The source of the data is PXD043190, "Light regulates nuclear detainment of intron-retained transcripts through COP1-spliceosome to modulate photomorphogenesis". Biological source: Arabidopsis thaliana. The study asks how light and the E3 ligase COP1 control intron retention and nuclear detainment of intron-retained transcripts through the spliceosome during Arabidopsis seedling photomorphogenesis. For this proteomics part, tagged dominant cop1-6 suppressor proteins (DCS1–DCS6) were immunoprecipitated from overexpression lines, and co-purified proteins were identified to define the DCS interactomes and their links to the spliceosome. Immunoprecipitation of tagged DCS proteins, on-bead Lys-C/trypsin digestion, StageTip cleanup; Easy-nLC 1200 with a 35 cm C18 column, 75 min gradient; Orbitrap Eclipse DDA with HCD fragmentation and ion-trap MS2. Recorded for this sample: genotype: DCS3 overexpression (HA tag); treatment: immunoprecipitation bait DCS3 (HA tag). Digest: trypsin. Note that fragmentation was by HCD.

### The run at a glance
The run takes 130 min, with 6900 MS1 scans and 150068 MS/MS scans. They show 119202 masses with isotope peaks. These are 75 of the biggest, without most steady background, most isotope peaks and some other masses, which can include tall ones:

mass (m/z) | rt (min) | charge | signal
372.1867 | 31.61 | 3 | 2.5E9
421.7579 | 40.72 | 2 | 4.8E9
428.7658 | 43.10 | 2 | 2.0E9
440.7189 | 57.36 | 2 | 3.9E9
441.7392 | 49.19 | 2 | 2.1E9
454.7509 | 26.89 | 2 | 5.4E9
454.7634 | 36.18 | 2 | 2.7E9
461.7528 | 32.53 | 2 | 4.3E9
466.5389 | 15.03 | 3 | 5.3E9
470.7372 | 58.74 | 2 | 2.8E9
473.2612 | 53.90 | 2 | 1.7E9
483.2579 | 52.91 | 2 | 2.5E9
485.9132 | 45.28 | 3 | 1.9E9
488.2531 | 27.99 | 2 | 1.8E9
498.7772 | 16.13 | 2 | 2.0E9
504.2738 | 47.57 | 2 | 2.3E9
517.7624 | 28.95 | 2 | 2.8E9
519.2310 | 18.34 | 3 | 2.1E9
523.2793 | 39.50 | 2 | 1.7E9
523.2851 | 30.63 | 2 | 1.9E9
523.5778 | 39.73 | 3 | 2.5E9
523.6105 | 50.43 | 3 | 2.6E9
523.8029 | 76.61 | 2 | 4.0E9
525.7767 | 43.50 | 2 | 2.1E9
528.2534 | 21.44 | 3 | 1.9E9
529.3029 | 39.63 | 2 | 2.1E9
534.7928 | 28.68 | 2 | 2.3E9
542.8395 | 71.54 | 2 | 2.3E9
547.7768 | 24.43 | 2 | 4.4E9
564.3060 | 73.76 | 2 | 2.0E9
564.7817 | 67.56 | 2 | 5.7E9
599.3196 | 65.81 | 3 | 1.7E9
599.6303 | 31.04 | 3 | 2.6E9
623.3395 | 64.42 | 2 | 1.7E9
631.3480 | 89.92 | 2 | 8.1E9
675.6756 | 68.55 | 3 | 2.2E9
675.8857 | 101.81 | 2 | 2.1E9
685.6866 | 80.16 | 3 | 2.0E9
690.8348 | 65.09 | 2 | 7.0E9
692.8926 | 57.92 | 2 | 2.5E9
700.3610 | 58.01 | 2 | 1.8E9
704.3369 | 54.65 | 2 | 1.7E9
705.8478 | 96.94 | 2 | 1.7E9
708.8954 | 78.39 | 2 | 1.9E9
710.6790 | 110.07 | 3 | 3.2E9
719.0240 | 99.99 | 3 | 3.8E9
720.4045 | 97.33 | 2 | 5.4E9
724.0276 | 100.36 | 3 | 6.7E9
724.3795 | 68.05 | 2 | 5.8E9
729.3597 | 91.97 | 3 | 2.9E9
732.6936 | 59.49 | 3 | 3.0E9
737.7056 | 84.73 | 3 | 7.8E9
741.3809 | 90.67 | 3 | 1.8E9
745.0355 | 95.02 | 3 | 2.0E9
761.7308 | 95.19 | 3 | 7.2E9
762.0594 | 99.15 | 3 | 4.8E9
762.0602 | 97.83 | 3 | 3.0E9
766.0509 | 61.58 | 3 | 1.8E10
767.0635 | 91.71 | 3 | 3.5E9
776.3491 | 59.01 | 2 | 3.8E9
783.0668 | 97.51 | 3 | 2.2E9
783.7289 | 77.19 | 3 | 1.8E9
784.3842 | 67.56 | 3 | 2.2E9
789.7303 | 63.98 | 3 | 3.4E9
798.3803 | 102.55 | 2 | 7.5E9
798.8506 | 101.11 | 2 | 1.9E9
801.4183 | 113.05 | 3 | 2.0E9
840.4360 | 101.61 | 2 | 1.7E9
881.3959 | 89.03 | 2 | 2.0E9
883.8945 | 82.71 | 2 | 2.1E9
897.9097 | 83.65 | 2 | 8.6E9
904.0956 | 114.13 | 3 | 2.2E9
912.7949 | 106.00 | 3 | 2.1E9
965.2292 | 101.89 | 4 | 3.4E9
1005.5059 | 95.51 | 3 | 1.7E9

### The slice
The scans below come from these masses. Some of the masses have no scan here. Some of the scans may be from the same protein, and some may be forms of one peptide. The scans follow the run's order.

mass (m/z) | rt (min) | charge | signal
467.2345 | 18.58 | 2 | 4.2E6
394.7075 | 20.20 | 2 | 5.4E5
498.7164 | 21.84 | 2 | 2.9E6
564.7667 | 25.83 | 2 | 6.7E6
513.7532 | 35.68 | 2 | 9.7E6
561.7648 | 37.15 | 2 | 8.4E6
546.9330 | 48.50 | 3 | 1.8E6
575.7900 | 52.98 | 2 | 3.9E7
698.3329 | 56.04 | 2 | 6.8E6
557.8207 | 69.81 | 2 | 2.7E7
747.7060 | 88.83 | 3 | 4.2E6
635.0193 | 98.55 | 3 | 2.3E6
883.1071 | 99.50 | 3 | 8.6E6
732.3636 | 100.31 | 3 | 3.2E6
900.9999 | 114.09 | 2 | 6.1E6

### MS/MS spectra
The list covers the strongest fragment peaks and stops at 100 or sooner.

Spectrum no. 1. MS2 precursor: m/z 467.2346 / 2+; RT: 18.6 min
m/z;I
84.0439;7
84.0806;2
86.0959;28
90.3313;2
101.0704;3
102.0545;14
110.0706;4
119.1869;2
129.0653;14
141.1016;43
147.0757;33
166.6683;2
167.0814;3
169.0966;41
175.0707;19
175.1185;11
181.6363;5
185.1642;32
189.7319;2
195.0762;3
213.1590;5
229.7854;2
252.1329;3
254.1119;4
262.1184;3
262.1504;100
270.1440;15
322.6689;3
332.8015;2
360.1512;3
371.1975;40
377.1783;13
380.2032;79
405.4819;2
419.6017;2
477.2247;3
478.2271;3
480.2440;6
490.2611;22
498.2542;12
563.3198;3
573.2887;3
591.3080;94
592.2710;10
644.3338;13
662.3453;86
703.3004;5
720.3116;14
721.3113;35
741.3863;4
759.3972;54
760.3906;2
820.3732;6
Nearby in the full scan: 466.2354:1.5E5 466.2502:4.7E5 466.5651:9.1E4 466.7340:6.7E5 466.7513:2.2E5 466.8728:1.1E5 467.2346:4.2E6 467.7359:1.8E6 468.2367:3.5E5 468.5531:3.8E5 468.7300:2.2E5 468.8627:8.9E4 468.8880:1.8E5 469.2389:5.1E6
Rank 1: unknown

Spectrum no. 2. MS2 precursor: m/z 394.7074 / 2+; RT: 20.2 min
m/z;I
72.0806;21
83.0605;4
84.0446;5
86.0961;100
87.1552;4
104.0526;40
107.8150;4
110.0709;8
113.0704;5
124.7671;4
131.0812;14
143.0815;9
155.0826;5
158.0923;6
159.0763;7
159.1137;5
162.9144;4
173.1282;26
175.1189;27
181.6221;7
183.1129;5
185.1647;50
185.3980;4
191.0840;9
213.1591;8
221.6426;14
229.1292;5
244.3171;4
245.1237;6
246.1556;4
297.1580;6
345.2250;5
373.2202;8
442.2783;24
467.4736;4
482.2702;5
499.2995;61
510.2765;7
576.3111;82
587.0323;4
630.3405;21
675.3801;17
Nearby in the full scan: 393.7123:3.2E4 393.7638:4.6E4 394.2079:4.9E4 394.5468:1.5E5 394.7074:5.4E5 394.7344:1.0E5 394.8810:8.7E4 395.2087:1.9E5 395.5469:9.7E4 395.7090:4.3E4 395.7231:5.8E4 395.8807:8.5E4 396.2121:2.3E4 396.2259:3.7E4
Rank 1: ASMGPVAR
Posterior probability: 99%
Alternatives: none close
From: Diacylglycerol kinase 3 (DGK3, Q8VZG1)
Peaks accounted for: 72.0806 imm. V, 104.0526 imm. M, 131.0812 a2, 158.0923 y1-NH3, 159.0763 b2, 175.1189 y1, 221.6426 y4 2+, 229.1292 y2-NH3, 246.1556 y2, 345.2250 y3, 442.2783 y4, 482.2702 y5-NH3, 499.2995 y5, 630.3405 y6

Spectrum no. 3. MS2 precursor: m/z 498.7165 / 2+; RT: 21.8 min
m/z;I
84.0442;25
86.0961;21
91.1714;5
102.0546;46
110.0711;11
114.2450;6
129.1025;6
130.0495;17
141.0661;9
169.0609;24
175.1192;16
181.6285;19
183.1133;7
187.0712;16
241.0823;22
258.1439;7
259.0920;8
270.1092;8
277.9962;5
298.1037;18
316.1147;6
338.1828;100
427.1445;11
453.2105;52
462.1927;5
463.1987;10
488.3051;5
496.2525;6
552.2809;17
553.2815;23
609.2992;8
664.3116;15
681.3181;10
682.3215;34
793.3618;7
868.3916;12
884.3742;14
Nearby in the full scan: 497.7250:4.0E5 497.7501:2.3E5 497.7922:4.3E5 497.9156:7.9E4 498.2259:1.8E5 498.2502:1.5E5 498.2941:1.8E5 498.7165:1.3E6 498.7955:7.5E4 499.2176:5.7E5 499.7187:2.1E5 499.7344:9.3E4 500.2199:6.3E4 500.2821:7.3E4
Rank 1: EGEEVDYR
Posterior probability: 99%
Alternatives: none close
From: 4-hydroxy-3-methylbut-2-en-1-yl diphosphate synthase (ferredoxin), chloroplastic (ISPG, F4K0E8)
Peaks accounted for: 84.0442 imm. E-H2O, 102.0546 a1, 169.0609 b2-H2O, 175.1192 y1, 187.0712 b2, 241.0823 EE-H2O internal, 259.0920 EE internal, 298.1037 b3-H2O, 316.1147 b3, 338.1828 y2, 427.1445 b4-H2O, 453.2105 y3, 552.2809 y4, 681.3181 y5

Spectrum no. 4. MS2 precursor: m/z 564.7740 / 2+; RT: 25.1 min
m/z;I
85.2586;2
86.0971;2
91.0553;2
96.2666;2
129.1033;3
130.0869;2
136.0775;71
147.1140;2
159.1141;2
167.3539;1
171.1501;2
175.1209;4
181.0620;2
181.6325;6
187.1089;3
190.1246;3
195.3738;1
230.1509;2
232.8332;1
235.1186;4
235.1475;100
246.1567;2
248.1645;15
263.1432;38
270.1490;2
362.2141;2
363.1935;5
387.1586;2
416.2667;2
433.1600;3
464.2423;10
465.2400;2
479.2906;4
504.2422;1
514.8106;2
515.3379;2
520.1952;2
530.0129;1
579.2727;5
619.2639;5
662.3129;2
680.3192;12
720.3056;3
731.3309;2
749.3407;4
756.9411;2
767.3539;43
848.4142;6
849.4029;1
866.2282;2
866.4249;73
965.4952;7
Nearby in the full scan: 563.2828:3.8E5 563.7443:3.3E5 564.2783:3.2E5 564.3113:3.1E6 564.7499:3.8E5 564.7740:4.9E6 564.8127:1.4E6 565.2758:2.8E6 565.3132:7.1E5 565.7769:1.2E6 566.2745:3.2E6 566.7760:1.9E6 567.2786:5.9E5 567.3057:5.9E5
Rank 1: YVVSTDTDTK
Posterior probability: 99%
Alternatives: none close
From: Serine/threonine protein phosphatase 2A 57 kDa regulatory subunit B' beta isoform (B'BETA, O04376)
Peaks accounted for: 129.1033 y1-H2O, 130.0869 y1-NH3, 136.0775 imm. Y, 147.1140 y1, 159.1141 VS-CO internal, 187.1089 VS internal, 230.1509 y2-H2O, 235.1475 a2, 248.1645 y2, 263.1432 b2, 362.2141 b3, 363.1935 y3, 433.1600 TDTD internal, 464.2423 y4, 579.2727 y5, 662.3129 y6-H2O, 680.3192 y6, 749.3407 y7-H2O, 767.3539 y7, 848.4142 y8-H2O, 849.4029 y8-NH3, 866.4249 y8, 965.4952 y9

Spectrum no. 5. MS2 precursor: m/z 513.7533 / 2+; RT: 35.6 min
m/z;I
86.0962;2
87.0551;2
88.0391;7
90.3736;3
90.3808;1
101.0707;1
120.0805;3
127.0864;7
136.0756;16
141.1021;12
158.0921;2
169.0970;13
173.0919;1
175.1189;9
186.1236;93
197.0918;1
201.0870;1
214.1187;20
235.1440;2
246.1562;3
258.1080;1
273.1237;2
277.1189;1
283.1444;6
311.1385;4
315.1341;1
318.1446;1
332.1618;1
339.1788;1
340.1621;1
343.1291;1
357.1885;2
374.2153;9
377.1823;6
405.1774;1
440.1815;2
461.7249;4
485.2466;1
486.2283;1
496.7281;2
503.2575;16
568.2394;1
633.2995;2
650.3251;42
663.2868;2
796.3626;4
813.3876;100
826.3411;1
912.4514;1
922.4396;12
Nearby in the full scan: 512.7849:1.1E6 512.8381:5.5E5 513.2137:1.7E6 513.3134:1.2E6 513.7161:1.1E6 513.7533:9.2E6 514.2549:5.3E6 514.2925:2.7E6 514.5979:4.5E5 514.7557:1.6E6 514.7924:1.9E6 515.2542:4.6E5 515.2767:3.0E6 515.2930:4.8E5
Rank 1: NVYFEQAR
Posterior probability: 99%
Alternatives: none close
From: Polyadenylate-binding protein-interacting protein 7 (CID7, O64843)
Peaks accounted for: 87.0551 a1, 101.0707 imm. Q, 120.0805 imm. F, 136.0756 imm. Y, 158.0921 y1-NH3, 175.1189 y1, 186.1236 a2, 197.0918 b2-NH3, 214.1187 b2, 246.1562 y2, 258.1080 EQ internal, 277.1189 FE internal, 283.1444 YF-CO internal, 311.1385 YF internal, 357.1885 y3-NH3, 374.2153 y3, 377.1823 b3, 405.1774 FEQ internal, 440.1815 YFE internal, 485.2466 y4-H2O, 486.2283 y4-NH3, 503.2575 y4, 568.2394 YFEQ internal, 633.2995 y5-NH3, 650.3251 y5, 796.3626 y6-NH3, 813.3876 y6, 912.4514 y7

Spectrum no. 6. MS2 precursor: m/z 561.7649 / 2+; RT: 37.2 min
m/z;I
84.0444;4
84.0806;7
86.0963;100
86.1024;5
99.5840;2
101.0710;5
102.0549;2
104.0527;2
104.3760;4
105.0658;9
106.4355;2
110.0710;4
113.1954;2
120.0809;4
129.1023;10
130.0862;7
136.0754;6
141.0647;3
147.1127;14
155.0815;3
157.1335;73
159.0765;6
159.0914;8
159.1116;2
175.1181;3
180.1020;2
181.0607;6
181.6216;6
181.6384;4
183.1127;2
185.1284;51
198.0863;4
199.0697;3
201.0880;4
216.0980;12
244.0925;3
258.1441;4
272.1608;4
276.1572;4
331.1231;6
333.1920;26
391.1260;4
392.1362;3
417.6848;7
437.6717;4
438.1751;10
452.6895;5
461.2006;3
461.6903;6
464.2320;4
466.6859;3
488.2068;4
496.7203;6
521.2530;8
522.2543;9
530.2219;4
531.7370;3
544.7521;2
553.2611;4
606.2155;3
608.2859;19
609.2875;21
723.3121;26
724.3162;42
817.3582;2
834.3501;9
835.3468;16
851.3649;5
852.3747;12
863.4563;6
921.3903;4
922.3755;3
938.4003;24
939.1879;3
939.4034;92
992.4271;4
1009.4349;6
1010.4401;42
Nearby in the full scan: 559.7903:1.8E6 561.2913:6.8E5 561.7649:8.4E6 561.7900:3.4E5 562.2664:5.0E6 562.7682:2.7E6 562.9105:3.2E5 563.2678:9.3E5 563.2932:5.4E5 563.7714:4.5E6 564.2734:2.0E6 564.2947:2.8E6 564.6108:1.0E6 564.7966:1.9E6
Rank 1: LASQDSGMWK
Posterior probability: 99%
Alternatives: none close
From: Polyadenylate-binding protein-interacting protein 7 (CID7, O64843)
Peaks accounted for: 84.0444 imm. Q-NH3, 84.0806 imm. K-NH3, 86.0963 imm. L/I, 101.0710 imm. Q, 104.0527 imm. M, 129.1023 y1-H2O, 130.0862 y1-NH3, 141.0647 AS-H2O internal, 147.1127 y1, 157.1335 a2, 159.0765 AS internal, 159.0914 imm. W, 185.1284 b2, 198.0863 SQ-H2O internal, 216.0980 SQ internal, 244.0925 QD internal, 272.1608 b3, 331.1231 SQD internal, 333.1920 y2, 391.1260 DSGM internal, 464.2320 y3, 521.2530 y4, 608.2859 y5, 723.3121 y6, 834.3501 y7-NH3, 851.3649 y7, 938.4003 y8, 1009.4349 y9

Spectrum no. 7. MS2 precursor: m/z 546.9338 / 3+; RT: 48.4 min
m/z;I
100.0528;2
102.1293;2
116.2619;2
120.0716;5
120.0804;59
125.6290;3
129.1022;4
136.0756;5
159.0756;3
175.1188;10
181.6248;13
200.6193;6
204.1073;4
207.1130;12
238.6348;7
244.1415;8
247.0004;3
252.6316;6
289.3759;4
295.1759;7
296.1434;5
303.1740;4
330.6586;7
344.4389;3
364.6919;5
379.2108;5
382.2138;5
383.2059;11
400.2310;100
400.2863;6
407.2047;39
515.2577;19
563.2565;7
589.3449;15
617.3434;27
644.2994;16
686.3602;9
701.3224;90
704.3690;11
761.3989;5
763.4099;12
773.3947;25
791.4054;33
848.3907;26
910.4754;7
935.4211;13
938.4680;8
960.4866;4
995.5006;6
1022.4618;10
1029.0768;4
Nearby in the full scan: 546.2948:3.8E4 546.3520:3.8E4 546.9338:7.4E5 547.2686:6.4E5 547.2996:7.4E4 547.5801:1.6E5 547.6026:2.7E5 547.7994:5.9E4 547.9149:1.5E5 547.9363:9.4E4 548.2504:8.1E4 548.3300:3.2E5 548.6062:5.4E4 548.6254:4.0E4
Rank 1: SRYPISSFGEDPQR
Posterior probability: 99%
Alternatives: none close
From: Polyadenylate-binding protein-interacting protein 7 (CID7, O64843)
Peaks accounted for: 120.0804 imm. F, 136.0756 imm. Y, 175.1188 y1, 200.6193 y3 2+, 204.1073 b3 2+, 244.1415 b2, 252.6316 b4 2+, 303.1740 y2, 379.2108 a3, 383.2059 y3-NH3, 400.2310 y3, 407.2047 b3, 515.2577 y4, 589.3449 a5, 617.3434 b5, 644.2994 y5, 686.3602 b6-H2O, 701.3224 y6, 704.3690 b6, 763.4099 a7, 773.3947 b7-H2O, 791.4054 b7, 848.3907 y7, 910.4754 a8, 935.4211 y8, 938.4680 b8, 995.5006 b9, 1022.4618 y9

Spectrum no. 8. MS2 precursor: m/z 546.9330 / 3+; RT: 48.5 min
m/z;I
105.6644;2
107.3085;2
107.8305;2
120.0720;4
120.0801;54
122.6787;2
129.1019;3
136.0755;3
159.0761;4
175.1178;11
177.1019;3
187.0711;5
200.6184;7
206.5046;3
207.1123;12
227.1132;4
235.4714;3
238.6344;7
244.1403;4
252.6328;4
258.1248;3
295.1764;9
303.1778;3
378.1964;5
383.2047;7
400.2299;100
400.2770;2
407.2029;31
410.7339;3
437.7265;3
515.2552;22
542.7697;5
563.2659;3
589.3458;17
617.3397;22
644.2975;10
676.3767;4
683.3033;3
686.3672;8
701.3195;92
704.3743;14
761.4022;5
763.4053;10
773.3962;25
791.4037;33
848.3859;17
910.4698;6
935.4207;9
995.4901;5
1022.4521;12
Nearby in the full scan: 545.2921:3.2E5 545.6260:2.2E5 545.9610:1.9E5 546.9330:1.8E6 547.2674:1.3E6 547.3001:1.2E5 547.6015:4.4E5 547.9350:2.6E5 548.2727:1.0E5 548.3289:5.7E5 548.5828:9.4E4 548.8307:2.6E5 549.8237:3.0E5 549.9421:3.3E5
The same precursor as scan 7 and at about the same time. The peaks in common include that scan's y3, y3 2+, y4, y5, y6, y7, y8 and y9.
Rank 1: SRYPISSFGEDPQR
Posterior probability: 99%
Alternatives: none close
From: Polyadenylate-binding protein-interacting protein 7 (CID7, O64843)
Peaks accounted for: 120.0801 imm. F, 136.0755 imm. Y, 159.0761 GE-CO internal, 175.1178 y1, 187.0711 GE internal, 200.6184 y3 2+, 227.1132 b2-NH3, 244.1403 b2, 252.6328 b4 2+, 303.1778 y2, 383.2047 y3-NH3, 400.2299 y3, 407.2029 b3, 515.2552 y4, 589.3458 a5, 617.3397 b5, 644.2975 y5, 676.3767 a6, 683.3033 y6-H2O, 686.3672 b6-H2O, 701.3195 y6, 704.3743 b6, 763.4053 a7, 773.3962 b7-H2O, 791.4037 b7, 848.3859 y7, 935.4207 y8, 995.4901 b9, 1022.4521 y9

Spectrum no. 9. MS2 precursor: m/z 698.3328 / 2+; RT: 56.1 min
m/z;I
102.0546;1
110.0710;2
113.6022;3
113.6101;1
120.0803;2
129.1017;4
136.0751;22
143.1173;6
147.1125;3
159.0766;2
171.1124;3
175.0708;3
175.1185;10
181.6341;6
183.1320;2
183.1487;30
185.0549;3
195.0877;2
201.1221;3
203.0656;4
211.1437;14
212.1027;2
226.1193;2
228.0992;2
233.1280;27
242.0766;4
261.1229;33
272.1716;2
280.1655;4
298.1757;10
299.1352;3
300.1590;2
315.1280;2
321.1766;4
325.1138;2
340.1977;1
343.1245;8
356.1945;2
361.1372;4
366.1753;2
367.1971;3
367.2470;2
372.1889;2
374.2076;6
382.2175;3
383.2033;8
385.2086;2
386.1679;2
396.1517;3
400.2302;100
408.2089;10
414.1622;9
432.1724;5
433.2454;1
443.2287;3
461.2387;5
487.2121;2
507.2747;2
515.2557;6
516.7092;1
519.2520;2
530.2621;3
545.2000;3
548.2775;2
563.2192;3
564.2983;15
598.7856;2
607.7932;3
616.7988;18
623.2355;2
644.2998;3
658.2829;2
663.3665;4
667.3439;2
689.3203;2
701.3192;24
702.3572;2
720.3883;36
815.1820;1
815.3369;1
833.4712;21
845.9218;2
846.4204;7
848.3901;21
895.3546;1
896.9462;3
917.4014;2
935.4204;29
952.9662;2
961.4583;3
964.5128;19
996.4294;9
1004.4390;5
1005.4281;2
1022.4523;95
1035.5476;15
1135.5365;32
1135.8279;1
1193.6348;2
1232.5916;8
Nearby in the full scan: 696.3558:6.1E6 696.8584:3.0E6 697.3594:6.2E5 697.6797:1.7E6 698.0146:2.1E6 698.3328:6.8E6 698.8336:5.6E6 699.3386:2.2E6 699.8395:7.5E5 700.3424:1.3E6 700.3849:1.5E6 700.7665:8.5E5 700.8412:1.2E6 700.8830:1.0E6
Compared with scan 8, the neutral mass is about 243.13 Da lighter. Recurring here: scan 8's y1, y3, y4, y5, y6, y7, y8 and y9. Moved by the same mass: scan 8's b5 to 374.2076 (b3 here), b6 to 461.2387 (b4 here).
Rank 1: YPISSFGEDPQR
Posterior probability: 99%
Alternatives: none close
From: Polyadenylate-binding protein-interacting protein 7 (CID7, O64843)
Peaks accounted for: 102.0546 imm. E, 120.0803 imm. F, 136.0751 imm. Y, 175.0708 SS internal, 175.1185 y1, 183.1487 PI-CO internal, 201.1221 IS internal, 211.1437 PI internal, 226.1193 PQ internal, 233.1280 a2, 261.1229 b2, 280.1655 PIS-H2O internal, 298.1757 PIS internal, 356.1945 b3-H2O, 374.2076 b3, 382.2175 y3-H2O, 383.2033 y3-NH3, 385.2086 PISS internal, 400.2302 y3, 433.2454 a4, 443.2287 b4-H2O, 461.2387 b4, 515.2557 y4, 530.2621 b5-H2O, 607.7932 y11-H2O 2+, 616.7988 y11 2+, 644.2998 y5, 689.3203 precursor-H2O 2+, 701.3192 y6, 848.3901 y7, 917.4014 y8-H2O, 935.4204 y8, 996.4294 b9, 1004.4390 y9-H2O, 1005.4281 y9-NH3, 1022.4523 y9, 1135.5365 y10, 1232.5916 y11

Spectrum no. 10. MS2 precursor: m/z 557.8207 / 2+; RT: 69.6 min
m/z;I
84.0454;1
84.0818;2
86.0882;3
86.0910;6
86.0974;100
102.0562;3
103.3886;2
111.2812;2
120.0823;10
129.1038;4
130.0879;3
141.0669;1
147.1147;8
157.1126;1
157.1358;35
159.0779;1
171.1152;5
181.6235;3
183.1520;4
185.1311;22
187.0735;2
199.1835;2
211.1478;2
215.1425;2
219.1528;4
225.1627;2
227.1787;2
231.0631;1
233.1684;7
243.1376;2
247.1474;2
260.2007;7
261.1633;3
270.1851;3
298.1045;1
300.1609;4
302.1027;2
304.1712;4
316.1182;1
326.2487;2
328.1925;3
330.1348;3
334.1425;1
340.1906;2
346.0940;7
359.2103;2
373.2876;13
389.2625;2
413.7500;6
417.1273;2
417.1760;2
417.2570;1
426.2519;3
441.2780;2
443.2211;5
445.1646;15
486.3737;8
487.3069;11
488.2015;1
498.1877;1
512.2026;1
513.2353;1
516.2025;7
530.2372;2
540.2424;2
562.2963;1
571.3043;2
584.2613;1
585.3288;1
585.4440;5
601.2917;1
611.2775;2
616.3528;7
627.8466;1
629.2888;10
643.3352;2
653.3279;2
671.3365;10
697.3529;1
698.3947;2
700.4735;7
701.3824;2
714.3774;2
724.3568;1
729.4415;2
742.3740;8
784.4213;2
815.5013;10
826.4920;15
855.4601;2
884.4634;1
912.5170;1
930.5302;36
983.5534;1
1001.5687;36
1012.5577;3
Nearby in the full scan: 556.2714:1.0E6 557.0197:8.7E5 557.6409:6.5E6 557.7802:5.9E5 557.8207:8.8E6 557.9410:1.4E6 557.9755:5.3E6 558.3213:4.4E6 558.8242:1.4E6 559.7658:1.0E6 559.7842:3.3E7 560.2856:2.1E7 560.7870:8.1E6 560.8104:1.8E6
Rank 1: IADDDVILIK
Posterior probability: 99%
Alternatives: none close
From: T-complex protein 1 subunit alpha (CCT1, P28769)
Peaks accounted for: 84.0818 imm. K-NH3, 86.0974 imm. L/I, 129.1038 y1-H2O, 130.0879 y1-NH3, 147.1147 y1, 157.1358 a2, 159.0779 AD-CO internal, 185.1311 b2, 187.0735 AD internal, 199.1835 IL-CO internal, 227.1787 IL internal, 231.0631 DD internal, 260.2007 y2, 300.1609 b3, 302.1027 ADD internal, 326.2487 VIL internal, 328.1925 DVI internal, 330.1348 DDV internal, 346.0940 DDD internal, 373.2876 y3, 441.2780 DVIL internal, 443.2211 DDVI internal, 445.1646 DDDV internal, 486.3737 y4, 512.2026 b5-H2O, 585.4440 y5, 601.2917 a6, 611.2775 b6-H2O, 629.2888 b6, 700.4735 y6, 714.3774 a7, 724.3568 b7-H2O, 742.3740 b7, 815.5013 y7, 855.4601 b8, 912.5170 y8-H2O, 930.5302 y8, 983.5534 y9-H2O, 1001.5687 y9
Probable co-eluting peptide: IGVFIEGEPIEPSRK/3 at m/z 557.64, with 171.1152 b2, 270.1851 b3, 417.2570 b4, 487.3069 y4, 616.3528 y5, 729.4415 y6, 826.4920 y7, 1012.5577 y9

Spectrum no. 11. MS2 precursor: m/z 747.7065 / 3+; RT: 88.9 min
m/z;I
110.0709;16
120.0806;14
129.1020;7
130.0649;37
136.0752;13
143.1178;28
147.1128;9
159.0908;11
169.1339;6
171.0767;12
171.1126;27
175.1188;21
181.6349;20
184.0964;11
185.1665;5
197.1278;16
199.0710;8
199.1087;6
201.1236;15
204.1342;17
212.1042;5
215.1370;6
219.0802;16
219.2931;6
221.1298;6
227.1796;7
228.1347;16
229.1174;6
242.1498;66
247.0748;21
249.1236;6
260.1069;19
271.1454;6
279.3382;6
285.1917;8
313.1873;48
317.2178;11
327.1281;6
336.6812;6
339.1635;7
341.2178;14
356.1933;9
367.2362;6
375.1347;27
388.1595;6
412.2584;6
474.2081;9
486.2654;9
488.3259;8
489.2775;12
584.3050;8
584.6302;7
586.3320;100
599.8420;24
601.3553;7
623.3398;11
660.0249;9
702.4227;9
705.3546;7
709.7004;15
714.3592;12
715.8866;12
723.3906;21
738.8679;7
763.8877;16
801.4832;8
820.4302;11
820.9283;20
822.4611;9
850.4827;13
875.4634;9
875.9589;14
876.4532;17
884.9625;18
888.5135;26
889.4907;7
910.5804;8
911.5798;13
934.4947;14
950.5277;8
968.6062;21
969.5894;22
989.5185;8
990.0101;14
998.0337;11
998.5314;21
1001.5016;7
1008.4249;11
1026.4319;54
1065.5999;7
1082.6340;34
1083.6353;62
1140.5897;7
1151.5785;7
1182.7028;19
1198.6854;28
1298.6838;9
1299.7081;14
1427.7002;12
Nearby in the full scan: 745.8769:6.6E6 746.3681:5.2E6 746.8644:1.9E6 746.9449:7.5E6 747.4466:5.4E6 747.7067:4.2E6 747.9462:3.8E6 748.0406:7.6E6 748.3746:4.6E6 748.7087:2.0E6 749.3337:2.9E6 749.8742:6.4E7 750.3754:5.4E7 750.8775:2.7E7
Rank 1: unidentified

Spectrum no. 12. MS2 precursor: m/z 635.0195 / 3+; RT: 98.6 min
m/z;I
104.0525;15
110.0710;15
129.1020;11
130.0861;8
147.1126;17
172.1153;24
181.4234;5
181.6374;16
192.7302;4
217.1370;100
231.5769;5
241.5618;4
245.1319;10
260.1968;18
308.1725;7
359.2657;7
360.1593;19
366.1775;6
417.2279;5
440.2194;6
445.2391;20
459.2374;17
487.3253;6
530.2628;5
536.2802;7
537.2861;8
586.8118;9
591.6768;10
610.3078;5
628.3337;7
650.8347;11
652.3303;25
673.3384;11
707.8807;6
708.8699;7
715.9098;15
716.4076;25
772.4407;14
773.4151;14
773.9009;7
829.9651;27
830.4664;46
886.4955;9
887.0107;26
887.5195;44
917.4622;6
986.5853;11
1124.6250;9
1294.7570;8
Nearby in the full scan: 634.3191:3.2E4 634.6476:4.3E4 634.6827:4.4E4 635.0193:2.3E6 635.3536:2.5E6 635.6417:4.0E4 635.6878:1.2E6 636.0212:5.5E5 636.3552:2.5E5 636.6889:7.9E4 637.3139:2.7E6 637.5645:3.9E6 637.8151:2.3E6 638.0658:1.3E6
Rank 1: MIDLHGLHVSEALQVLK
Posterior probability: 99%
Alternatives: none close
From: Polyadenylate-binding protein-interacting protein 7 (CID7, O64843)
Peaks accounted for: 104.0525 imm. M, 110.0710 imm. H, 129.1020 y1-H2O, 130.0861 y1-NH3, 147.1126 y1, 217.1370 a2, 245.1319 b2, 260.1968 y2, 308.1725 LHG internal, 359.2657 y3, 360.1593 b3, 366.1775 DLH internal, 459.2374 b8 2+, 487.3253 y4, 610.3078 b5, 652.3303 b12 2+, 708.8699 b13 2+, 715.9098 y13 2+, 716.4076 y13 2+ isotope, 829.9651 y15 2+, 830.4664 y15 2+ isotope, 887.5195 y8, 917.4622 b8, 986.5853 y9

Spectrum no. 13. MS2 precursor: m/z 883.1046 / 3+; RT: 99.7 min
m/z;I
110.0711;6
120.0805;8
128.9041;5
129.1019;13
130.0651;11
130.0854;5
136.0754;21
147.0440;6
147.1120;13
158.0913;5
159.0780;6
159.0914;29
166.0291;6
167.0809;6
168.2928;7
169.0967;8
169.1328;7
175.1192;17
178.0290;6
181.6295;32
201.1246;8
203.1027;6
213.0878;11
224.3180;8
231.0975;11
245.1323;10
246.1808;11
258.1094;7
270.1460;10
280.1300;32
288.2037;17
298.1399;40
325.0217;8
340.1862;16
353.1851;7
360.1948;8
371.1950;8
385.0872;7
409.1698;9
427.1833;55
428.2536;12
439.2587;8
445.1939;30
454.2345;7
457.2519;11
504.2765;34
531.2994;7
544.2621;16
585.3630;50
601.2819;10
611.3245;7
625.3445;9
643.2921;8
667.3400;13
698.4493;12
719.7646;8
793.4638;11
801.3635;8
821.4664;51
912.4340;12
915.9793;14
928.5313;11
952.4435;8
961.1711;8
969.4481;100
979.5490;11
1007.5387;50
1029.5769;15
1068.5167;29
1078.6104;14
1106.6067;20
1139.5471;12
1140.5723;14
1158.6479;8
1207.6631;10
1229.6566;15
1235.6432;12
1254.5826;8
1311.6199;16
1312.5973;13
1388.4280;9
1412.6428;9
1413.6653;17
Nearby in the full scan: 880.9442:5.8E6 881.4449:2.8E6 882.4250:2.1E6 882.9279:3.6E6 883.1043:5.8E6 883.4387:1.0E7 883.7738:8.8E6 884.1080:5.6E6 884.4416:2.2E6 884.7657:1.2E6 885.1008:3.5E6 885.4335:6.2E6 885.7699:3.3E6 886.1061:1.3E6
Rank 1: AQTRPAPVWVETGDAVGNMYSELR
Posterior probability: 99%
Alternatives: none close
From: Polyadenylate-binding protein-interacting protein 7 (CID7, O64843)
Peaks accounted for: 136.0754 imm. Y, 158.0913 y1-NH3, 159.0914 imm. W, 175.1192 y1, 288.2037 y2, 353.1851 b7-NH3 2+, 457.2519 b4, 504.2765 y4, 625.3445 b6, 667.3400 y5, 793.4638 a8, 821.4664 b8, 912.4340 y7, 969.4481 y8, 979.5490 a9, 1007.5387 b9, 1068.5167 y9, 1078.6104 a10, 1106.6067 b10, 1139.5471 y10, 1207.6631 a11, 1235.6432 b11, 1254.5826 y11, 1311.6199 y12, 1412.6428 y13

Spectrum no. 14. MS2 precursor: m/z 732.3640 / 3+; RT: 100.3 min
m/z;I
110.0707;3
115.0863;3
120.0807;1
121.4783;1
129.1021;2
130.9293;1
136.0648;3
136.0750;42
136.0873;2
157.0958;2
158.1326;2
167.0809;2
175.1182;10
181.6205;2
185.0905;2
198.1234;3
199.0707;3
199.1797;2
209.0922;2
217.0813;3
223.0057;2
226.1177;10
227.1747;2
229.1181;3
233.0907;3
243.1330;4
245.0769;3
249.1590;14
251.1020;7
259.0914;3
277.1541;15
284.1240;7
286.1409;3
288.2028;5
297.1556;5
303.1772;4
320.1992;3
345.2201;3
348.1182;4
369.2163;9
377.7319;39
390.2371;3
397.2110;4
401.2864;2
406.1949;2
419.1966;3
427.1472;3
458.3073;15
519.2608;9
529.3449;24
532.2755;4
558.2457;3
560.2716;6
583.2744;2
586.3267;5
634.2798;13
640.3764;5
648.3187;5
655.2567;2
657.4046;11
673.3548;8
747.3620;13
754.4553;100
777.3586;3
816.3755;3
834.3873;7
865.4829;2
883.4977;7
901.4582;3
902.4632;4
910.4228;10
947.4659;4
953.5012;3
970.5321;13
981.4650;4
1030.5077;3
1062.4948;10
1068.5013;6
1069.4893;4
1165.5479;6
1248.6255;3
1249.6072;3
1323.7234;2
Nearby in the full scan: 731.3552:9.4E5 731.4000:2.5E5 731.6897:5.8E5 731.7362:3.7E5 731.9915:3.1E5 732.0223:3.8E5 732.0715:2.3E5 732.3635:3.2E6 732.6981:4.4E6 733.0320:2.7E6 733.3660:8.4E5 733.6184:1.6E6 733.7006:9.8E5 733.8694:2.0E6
Rank 1: YLLEEEGLDYSEPQAGLLR
Posterior probability: 99%
Alternatives: none close
From: Polyadenylate-binding protein-interacting protein 7 (CID7, O64843)
Peaks accounted for: 136.0750 imm. Y, 175.1182 y1, 198.1234 PQ-CO internal, 199.0707 SE-H2O internal, 199.1797 LL-CO internal, 217.0813 SE internal, 226.1177 PQ internal, 227.1747 LL internal, 229.1181 LD internal, 233.0907 YS-H2O internal, 243.1330 LE internal, 249.1590 a2, 251.1020 YS internal, 259.0914 EE internal, 277.1541 b2, 286.1409 GLD internal, 288.2028 y2, 297.1556 PQA internal, 369.2163 y7-NH3 2+, 377.7319 y7 2+, 390.2371 b3, 401.2864 y3, 458.3073 y4, 529.3449 y5, 640.3764 y6-NH3, 648.3187 b5, 657.4046 y6, 754.4553 y7, 777.3586 b6, 816.3755 b7-H2O, 834.3873 b7, 865.4829 y8-H2O, 883.4977 y8, 947.4659 b8, 953.5012 y9-NH3, 970.5321 y9, 1062.4948 b9, 1248.6255 y11

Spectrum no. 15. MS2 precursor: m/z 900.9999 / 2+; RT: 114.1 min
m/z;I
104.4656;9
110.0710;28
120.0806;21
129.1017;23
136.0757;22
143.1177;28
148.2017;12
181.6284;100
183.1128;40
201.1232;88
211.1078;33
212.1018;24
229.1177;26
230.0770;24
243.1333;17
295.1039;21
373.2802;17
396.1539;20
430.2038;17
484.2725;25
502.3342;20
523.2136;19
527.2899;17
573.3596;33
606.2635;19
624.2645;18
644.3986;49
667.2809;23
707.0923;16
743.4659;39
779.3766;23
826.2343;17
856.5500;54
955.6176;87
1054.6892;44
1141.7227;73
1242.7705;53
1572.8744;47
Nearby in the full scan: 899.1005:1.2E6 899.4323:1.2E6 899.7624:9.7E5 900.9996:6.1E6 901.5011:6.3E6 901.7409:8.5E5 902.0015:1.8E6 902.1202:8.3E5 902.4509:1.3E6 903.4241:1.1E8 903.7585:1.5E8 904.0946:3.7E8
Rank 1: EVGDGTTSVVIVAAELLK
Posterior probability: 99%
Alternatives: none close
From: T-complex protein 1 subunit alpha (CCT1, P28769)
Peaks accounted for: 129.1017 y1-H2O, 201.1232 a2, 211.1078 b2-H2O, 229.1177 b2, 230.0770 GDG internal, 243.1333 EL internal, 373.2802 y3, 573.3596 y5, 644.3986 y6, 743.4659 y7, 856.5500 y8, 955.6176 y9, 1054.6892 y10, 1141.7227 y11, 1242.7705 y12, 1572.8744 y16

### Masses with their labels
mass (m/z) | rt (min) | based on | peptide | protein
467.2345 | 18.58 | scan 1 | unlabelled | -
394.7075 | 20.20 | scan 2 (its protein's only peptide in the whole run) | ASMGPVAR | DGK3 (rests on one peptide)
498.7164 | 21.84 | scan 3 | EGEEVDYR | ISPG
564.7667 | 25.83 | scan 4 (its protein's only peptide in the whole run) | YVVSTDTDTK | B'BETA (rests on one peptide)
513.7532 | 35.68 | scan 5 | NVYFEQAR | CID7
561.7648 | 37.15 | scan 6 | LASQDSGMWK | CID7
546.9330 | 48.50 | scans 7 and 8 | SRYPISSFGEDPQR | CID7
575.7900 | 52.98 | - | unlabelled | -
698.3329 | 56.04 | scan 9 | YPISSFGEDPQR | CID7
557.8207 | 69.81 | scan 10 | IADDDVILIK | CCT1
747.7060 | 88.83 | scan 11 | unlabelled | -
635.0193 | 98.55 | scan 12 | MIDLHGLHVSEALQVLK | CID7
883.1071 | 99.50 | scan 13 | AQTRPAPVWVETGDAVGNMYSELR | CID7
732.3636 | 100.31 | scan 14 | YLLEEEGLDYSEPQAGLLR | CID7
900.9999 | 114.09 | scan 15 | EVGDGTTSVVIVAAELLK | CCT1

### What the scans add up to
- Scans 5, 6, 7, 8, 9, 12, 13 and 14: 7 peptides of Polyadenylate-binding protein-interacting protein 7 (CID7, O64843). These scans cover residues 152-165, 343-352, 389-412, 423-430, 484-500 and 545-563 of its 567 residues.
- Scans 10 and 15: 2 peptides of T-complex protein 1 subunit alpha (CCT1, P28769). These scans cover residues 88-105 and 359-368 of its 545 residues.